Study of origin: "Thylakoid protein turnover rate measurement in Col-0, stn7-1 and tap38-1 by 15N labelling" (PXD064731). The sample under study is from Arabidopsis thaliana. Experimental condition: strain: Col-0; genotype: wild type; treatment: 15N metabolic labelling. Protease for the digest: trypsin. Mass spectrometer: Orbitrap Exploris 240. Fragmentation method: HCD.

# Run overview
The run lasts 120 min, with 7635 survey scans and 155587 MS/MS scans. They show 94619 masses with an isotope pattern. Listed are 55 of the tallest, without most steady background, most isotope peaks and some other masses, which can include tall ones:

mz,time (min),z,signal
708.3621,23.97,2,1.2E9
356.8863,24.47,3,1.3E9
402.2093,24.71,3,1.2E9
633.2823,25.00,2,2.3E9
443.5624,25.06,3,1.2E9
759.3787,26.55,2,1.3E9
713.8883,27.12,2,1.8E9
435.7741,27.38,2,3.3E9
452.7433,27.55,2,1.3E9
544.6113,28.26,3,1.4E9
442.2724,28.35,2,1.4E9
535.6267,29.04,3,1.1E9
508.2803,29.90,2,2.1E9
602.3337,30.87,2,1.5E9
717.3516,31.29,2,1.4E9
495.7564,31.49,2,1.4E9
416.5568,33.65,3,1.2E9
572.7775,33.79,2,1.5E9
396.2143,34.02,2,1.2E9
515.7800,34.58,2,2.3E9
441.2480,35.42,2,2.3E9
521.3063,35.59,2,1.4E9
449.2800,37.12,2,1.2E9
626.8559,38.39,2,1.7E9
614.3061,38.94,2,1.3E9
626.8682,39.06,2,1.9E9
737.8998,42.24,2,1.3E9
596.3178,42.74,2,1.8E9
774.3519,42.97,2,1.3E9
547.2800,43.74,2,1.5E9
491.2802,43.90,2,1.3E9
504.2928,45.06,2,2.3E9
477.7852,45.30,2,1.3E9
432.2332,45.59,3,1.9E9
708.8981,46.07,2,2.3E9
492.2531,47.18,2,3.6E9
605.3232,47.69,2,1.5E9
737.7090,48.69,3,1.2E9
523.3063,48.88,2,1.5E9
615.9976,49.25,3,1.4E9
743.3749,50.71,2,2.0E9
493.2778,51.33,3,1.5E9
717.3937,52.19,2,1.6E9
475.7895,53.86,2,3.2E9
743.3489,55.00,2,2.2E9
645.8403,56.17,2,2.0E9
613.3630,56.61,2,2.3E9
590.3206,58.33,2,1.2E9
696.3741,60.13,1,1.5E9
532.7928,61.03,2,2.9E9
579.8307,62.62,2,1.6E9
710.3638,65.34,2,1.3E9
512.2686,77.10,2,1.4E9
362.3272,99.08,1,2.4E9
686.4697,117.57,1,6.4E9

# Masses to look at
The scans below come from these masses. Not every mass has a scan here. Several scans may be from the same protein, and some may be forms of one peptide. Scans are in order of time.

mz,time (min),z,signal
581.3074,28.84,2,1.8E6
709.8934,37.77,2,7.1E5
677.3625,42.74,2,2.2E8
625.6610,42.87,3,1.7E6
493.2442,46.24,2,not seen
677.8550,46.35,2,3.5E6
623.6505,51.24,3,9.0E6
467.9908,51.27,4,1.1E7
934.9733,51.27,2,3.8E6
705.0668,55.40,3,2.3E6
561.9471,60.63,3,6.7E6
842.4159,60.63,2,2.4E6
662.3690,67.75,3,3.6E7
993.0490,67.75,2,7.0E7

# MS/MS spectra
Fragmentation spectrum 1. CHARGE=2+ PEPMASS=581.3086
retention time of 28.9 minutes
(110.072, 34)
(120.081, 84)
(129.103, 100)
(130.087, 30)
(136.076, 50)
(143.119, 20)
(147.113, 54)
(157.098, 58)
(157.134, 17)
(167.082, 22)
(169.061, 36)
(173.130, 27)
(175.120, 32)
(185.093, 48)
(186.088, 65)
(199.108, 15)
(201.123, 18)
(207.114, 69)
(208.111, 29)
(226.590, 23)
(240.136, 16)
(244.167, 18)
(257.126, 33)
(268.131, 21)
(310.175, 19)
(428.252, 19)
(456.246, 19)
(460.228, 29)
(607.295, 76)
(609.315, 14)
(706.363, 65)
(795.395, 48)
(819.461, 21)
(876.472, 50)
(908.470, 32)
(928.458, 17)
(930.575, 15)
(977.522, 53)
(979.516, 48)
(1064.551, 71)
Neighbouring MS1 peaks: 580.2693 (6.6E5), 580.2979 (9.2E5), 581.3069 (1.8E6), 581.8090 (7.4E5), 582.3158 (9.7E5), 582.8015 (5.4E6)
Interpreted peaks:
- y1 +R, 175.120
- y4 +GNN, 460.228
- y5 +F, 607.295
- y6 +V, 706.363
- y8 +GL, 876.472
- y9 +T, 977.522
- y10 +S, 1064.551
- b2 +PS, 185.093
- b5 +TGL, 456.246
- b2-H2O, 167.082
- b3-H2O, 268.131
- a2, 157.098
- a5, 428.252
- Imm-F, 120.081
Leading candidate: PSTGLVFGNNR
Assignment confidence: confident, 99%
Alternative assignments: n/a
Protein: Protein PLASTID TRANSCRIPTIONALLY ACTIVE 16, chloroplastic (PTAC16, Q9STF2)

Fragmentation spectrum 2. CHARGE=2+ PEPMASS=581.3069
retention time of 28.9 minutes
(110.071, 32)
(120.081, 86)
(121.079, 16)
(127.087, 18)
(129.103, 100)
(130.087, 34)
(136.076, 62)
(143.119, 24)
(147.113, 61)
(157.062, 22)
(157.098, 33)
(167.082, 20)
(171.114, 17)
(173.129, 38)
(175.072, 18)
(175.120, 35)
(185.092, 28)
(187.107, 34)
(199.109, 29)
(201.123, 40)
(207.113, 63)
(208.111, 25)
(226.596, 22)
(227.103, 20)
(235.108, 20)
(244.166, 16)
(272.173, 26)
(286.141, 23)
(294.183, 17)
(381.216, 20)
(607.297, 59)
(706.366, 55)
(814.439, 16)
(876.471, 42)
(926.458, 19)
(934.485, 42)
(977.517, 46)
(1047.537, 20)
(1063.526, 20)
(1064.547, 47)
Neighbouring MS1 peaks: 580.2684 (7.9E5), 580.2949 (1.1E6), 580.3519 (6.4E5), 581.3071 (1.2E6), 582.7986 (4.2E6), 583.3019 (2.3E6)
Same precursor as scan 1 and at about the same time. The peaks in common include scan 1's b2, y1, y5, y6, y8, y9 and y10.
Interpreted peaks:
- y1 +R, 175.120
- y5, 607.297
- y6 +V, 706.366
- y8 +GL, 876.471
- y9 +T, 977.517
- y10 +S, 1064.547
- b2 +PS, 185.092
- b3 +T, 286.141
- b2-H2O, 167.082
- a2, 157.098
- Imm-F, 120.081
Leading candidate: PSTGLVFGNNR
Assignment confidence: confident, 99%
Alternative assignments: n/a
Protein: Protein PLASTID TRANSCRIPTIONALLY ACTIVE 16, chloroplastic (PTAC16, Q9STF2)

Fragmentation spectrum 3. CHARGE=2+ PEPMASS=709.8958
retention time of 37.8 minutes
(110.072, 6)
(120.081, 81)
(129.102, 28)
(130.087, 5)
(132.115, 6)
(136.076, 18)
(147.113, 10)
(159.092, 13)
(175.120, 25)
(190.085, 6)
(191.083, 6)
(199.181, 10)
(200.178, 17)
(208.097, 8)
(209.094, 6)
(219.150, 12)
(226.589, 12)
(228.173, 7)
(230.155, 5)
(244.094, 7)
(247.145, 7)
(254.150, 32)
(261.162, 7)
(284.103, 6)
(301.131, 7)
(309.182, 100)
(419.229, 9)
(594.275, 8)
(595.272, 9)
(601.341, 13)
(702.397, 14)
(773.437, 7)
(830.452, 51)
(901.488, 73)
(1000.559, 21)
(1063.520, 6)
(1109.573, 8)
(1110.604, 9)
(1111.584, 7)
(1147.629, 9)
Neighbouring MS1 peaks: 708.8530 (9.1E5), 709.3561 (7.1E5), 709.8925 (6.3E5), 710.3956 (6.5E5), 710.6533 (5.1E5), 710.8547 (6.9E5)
Interpreted peaks:
- y1 +R, 175.120
- y6, 601.341
- y7 +T, 702.397
- y8 +A, 773.437
- y9 +G, 830.452
- y10 +A, 901.488
- y11 +V, 1000.559
- y12 +F, 1147.629
- b4, 419.229
- b3-H2O, 254.150
- int(FV-CO), 219.150
- int(FV), 247.145
- int(IF), 261.162
- Imm-F, 120.081
Leading candidate: GTIFVAGATGQAGIR
Assignment confidence: confident, 99%
Alternative assignments: n/a
Protein: Protein PLASTID TRANSCRIPTIONALLY ACTIVE 16, chloroplastic (PTAC16, Q9STF2)

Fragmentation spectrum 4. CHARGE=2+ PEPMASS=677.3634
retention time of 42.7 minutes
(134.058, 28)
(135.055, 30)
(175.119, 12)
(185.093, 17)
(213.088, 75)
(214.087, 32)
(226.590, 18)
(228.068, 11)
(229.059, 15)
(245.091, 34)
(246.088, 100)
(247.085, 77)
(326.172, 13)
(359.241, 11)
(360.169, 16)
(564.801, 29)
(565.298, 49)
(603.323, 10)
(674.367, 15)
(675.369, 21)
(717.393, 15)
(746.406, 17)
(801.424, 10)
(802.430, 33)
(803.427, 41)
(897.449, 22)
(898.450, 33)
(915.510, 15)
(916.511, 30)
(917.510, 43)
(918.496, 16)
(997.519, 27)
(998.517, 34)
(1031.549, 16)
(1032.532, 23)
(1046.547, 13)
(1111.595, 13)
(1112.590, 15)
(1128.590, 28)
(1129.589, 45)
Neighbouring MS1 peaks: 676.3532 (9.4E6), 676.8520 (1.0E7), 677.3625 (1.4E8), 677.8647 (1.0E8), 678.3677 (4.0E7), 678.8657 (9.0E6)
Interpreted peaks:
- y1 +R, 175.119
- y3 +LA, 359.241
- y8, 801.424
Leading candidate: AGVPDLGAAQDLAR
Assignment confidence: possible, 60%
Alternative assignments: n/a
Protein: Protein PLASTID TRANSCRIPTIONALLY ACTIVE 16, chloroplastic (PTAC16, Q9STF2), if the peptide is right

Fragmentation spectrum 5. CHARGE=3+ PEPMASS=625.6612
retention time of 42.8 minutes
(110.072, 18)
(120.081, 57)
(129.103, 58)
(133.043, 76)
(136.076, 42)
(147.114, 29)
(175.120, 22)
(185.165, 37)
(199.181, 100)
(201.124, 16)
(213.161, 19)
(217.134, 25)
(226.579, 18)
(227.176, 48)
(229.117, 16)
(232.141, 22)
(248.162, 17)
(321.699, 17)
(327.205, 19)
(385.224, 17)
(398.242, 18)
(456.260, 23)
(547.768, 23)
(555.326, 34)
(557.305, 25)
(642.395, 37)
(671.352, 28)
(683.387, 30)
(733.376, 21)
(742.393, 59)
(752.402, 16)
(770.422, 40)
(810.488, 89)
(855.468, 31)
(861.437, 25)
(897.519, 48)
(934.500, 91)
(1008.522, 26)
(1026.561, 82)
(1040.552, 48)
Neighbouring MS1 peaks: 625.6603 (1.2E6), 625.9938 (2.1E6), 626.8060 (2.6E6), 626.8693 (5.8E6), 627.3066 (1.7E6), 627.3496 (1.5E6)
Interpreted peaks:
- y1 +K, 147.114
- y7, 733.376
- y8 +Q, 861.437
- b3 +RLN[+0.9840], 385.224
- b4 +A, 456.260
- b5 +V, 555.326
- b6 +Q, 683.387
- b7 +S, 770.422
- y1-H2O, 129.103
- y2-NH3, 201.124
- b7-H2O, 752.402
- Imm-F, 120.081
Leading candidate: RLN[+0.9840]AVQSPFQDAESIAK
Assignment confidence: probable, 90%
Alternative assignments: n/a
Protein: Protein PLASTID TRANSCRIPTIONALLY ACTIVE 16, chloroplastic (PTAC16, Q9STF2)

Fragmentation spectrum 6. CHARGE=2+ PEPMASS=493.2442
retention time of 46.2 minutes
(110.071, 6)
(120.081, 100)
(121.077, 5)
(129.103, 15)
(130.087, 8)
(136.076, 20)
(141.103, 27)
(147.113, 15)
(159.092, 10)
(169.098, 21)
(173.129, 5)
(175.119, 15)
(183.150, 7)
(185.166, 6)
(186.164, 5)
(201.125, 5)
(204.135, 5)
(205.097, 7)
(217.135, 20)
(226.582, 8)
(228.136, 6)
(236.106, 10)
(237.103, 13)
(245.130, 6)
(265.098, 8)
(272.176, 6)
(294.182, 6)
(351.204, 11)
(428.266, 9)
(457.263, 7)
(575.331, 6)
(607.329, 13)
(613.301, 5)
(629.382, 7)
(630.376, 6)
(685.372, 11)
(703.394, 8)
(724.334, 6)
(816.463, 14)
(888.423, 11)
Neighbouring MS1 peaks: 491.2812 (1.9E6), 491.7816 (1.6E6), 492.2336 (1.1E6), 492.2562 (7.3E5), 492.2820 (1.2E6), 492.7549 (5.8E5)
Interpreted peaks:
- y1 +K, 147.113
- y2 +G, 204.135
- y3 +F, 351.204
- y5 +FD, 613.301
- y7 +FQ, 888.423
- b2 +PF, 245.130
- y1-H2O, 129.103
- y1-NH3, 130.087
- y6-NH3, 724.334
- a2, 217.135
- Imm-F, 120.081
Leading candidate: PFQFDFGK
Assignment confidence: confident, 99%
Alternative assignments: n/a
Protein: Protein PLASTID TRANSCRIPTIONALLY ACTIVE 16, chloroplastic (PTAC16, Q9STF2)

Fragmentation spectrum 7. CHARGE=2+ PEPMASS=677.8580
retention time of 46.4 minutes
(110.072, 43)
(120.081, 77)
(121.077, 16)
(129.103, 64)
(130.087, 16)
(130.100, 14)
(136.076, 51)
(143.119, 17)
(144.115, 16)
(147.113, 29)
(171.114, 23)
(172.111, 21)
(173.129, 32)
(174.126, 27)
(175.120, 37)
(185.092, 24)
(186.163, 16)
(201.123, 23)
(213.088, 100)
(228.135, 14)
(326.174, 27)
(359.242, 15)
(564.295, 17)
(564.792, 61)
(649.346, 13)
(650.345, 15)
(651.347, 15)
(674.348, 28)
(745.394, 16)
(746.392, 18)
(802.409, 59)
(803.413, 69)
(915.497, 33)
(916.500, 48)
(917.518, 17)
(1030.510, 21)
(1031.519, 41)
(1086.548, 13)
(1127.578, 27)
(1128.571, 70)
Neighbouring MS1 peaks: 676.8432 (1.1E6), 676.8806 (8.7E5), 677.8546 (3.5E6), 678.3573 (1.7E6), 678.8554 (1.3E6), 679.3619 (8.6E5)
Interpreted peaks:
- y1 +R, 175.120
- y3 +LA, 359.242
- y6 +AQ[+0.9840]D, 674.348
- y7 +A, 745.394
- y8 +G, 802.409
- y9 +L, 915.497
- y10 +D, 1030.510
- y11 +P, 1127.578
- y11^2+, 564.295
- b3 +AGV, 228.135
- int(PDL), 326.174
Leading candidate: AGVPDLGAAQ[+0.9840]DLAR
Assignment confidence: probable, 95%
Alternative assignments: n/a
Protein: Protein PLASTID TRANSCRIPTIONALLY ACTIVE 16, chloroplastic (PTAC16, Q9STF2)

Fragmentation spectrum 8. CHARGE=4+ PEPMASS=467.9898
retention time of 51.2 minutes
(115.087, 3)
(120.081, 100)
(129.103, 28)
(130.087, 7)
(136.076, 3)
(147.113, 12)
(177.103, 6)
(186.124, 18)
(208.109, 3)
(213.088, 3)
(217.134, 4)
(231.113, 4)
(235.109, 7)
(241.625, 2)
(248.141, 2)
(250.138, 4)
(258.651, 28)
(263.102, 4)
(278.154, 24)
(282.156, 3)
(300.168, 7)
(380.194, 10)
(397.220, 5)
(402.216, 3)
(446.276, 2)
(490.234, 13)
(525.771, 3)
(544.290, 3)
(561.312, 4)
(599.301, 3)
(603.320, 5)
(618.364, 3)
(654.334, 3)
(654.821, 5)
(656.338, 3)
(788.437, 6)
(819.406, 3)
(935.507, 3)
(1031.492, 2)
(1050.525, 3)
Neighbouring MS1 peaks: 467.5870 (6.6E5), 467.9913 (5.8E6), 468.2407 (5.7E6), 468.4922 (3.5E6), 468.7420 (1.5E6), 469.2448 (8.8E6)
Interpreted peaks:
- y1 +K, 147.113
- y2 +M, 278.154
- y4 +PD, 490.234
- y5 +L, 603.320
- y7 +GK, 788.437
- y8 +F, 935.507
- y9 +D, 1050.525
- y9^2+, 525.771
- y10^2+ +F, 599.301
- b2 +GK, 186.124
- b3 +N, 300.168
- b4 +P, 397.220
- b5 +F, 544.290
- y1-H2O, 129.103
- y1-NH3, 130.087
- y11-NH3^2+, 654.821
- b3-H2O, 282.156
- b4-NH3, 380.194
- b6-H2O, 654.334
- int(PD), 213.088
- int(FD-CO), 235.109
- int(FD), 263.102
- int(FGKL), 446.276
- Imm-F, 120.081
Leading candidate: GKNPFQFDFGKLPDMK
Assignment confidence: confident, 99%
Alternative assignments: n/a
Protein: Protein PLASTID TRANSCRIPTIONALLY ACTIVE 16, chloroplastic (PTAC16, Q9STF2)

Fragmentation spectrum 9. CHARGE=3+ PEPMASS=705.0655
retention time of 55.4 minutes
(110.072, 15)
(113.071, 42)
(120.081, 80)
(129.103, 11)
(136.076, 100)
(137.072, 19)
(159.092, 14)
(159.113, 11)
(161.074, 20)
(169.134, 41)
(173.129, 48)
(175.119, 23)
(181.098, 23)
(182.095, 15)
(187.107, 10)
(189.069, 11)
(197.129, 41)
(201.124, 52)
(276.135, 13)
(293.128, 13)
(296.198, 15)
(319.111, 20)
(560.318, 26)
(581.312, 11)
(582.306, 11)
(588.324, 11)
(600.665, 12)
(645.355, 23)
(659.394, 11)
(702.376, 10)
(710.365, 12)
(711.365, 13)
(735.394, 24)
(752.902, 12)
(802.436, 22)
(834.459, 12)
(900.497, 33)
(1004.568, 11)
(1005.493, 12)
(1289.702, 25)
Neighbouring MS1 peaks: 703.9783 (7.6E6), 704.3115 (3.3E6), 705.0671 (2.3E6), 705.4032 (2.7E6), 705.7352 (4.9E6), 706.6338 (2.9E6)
Interpreted peaks:
- y5, 588.324
- y6 +F, 735.394
- y7 +V, 834.459
- y9 +GL, 1004.568
- y12 +PST, 1289.702
- y12^2+, 645.355
- y13^2+ +N, 702.376
- y14^2+ +T, 752.902
- y15^2+ +V, 802.436
- y17^2+ +PV, 900.497
- y17^3+, 600.665
- b2 +SL, 201.124
- y1-H2O, 129.103
- b3-H2O, 296.198
- a2, 173.129
- int(PV-CO), 169.134
- int(PV), 197.129
- Imm-F, 120.081
Leading candidate: SLIPVVTNPSTGLVFGNNRK
Assignment confidence: confident, 99%
Alternative assignments: n/a
Protein: Protein PLASTID TRANSCRIPTIONALLY ACTIVE 16, chloroplastic (PTAC16, Q9STF2)

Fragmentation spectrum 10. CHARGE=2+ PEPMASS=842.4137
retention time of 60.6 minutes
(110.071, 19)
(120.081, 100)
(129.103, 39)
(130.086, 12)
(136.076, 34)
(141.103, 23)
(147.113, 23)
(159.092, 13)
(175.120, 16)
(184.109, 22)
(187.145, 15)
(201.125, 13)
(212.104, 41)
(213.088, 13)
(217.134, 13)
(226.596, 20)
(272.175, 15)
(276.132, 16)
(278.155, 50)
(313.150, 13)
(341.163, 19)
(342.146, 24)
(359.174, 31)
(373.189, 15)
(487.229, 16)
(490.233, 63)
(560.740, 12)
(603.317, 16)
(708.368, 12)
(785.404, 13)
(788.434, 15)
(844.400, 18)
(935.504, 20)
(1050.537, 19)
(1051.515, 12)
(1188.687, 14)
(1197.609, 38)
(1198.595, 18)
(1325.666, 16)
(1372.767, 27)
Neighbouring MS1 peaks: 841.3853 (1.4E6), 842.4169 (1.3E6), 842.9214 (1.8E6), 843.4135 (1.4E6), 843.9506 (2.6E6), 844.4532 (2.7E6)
Compared with scan 8, the neutral mass is about 185.12 Da lighter. The peaks in common include that scan's y1, y2, y4, y5, y7, y8 and y9. Shifted by that mass: that scan's b4 to 212.104 (b2 here), b5 to 359.174 (b3 here).
Interpreted peaks:
- y1 +K, 147.113
- y2 +M, 278.155
- y4 +PD, 490.233
- y5 +L, 603.317
- y7 +GK, 788.434
- y8 +F, 935.504
- y9 +D, 1050.537
- y10 +F, 1197.609
- y11 +Q, 1325.666
- y13^2+ +PF, 785.404
- b2 +NP, 212.104
- b3 +F, 359.174
- b4 +Q, 487.229
- y1-H2O, 129.103
- y1-NH3, 130.086
- b3-H2O, 341.163
- b3-NH3, 342.146
- a2, 184.109
- int(PD), 213.088
- int(PFQ), 373.189
- Imm-F, 120.081
Leading candidate: NPFQFDFGKLPDMK
Assignment confidence: confident, 99%
Alternative assignments: n/a
Protein: Protein PLASTID TRANSCRIPTIONALLY ACTIVE 16, chloroplastic (PTAC16, Q9STF2)

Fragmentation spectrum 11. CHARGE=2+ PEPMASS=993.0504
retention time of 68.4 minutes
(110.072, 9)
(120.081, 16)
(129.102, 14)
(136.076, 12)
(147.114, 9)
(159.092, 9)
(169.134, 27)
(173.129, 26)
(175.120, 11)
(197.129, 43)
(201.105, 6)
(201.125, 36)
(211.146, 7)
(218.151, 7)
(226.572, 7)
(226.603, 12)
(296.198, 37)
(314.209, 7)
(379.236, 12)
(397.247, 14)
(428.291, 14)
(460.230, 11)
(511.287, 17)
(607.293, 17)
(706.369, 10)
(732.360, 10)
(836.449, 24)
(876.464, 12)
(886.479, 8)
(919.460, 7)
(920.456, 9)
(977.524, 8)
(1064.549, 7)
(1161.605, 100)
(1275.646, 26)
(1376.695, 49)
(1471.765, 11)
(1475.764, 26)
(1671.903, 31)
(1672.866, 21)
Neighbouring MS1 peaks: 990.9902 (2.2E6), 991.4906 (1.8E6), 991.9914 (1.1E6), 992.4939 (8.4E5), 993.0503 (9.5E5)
Relative to scan 9, the neutral mass is about 128.09 Da lighter. The peaks in common include scan 9's b2. Shifted by that mass: scan 9's y5 to 460.230 (y4 here), y6 to 607.293 (y5 here), y7 to 706.369 (y6 here), y9 to 876.464 (y8 here), y12 to 1161.605 (y11 here).
Interpreted peaks:
- y1 +R, 175.120
- y4 +GNN, 460.230
- y5 +F, 607.293
- y6 +V, 706.369
- y8 +GL, 876.464
- y9 +T, 977.524
- y10 +S, 1064.549
- y11 +P, 1161.605
- y12 +N, 1275.646
- y13 +T, 1376.695
- y14 +V, 1475.764
- y16 +PV, 1671.903
- y16^2+, 836.449
- b2 +SL, 201.125
- b3 +I, 314.209
- b3-H2O, 296.198
- a2, 173.129
- int(PV-CO), 169.134
- int(PV), 197.129
- int(IP), 211.146
- int(PVVT), 397.247
- int(PVVTN), 511.287
- Imm-F, 120.081
Leading candidate: SLIPVVTNPSTGLVFGNNR
Assignment confidence: confident, 99%
Alternative assignments: n/a
Protein: Protein PLASTID TRANSCRIPTIONALLY ACTIVE 16, chloroplastic (PTAC16, Q9STF2)

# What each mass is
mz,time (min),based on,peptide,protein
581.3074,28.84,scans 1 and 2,PSTGLVFGNNR,PTAC16
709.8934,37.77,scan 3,GTIFVAGATGQAGIR,PTAC16
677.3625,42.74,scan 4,AGVPDLGAAQDLAR (uncertain),"PTAC16, if the peptide is right"
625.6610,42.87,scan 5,RLN[+0.9840]AVQSPFQDAESIAK,PTAC16
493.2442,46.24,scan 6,PFQFDFGK,PTAC16
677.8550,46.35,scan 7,AGVPDLGAAQ[+0.9840]DLAR,PTAC16
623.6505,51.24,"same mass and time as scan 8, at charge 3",GKNPFQFDFGKLPDMK,PTAC16
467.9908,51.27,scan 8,GKNPFQFDFGKLPDMK,PTAC16
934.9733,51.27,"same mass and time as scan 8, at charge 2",GKNPFQFDFGKLPDMK,PTAC16
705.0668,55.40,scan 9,SLIPVVTNPSTGLVFGNNRK,PTAC16
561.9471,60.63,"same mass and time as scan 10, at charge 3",NPFQFDFGKLPDMK,PTAC16
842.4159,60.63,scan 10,NPFQFDFGKLPDMK,PTAC16
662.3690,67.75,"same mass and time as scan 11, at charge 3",SLIPVVTNPSTGLVFGNNR,PTAC16
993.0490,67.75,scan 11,SLIPVVTNPSTGLVFGNNR,PTAC16

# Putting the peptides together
- Scans 1, 2, 3, 5, 6, 7, 8, 9, 10 and 11: 9 peptides of Protein PLASTID TRANSCRIPTIONALLY ACTIVE 16, chloroplastic (PTAC16, Q9STF2). These scans cover residues 53-88, 92-106, 120-133 and 148-164 of its 510 residues. Scan 4 may belong here too.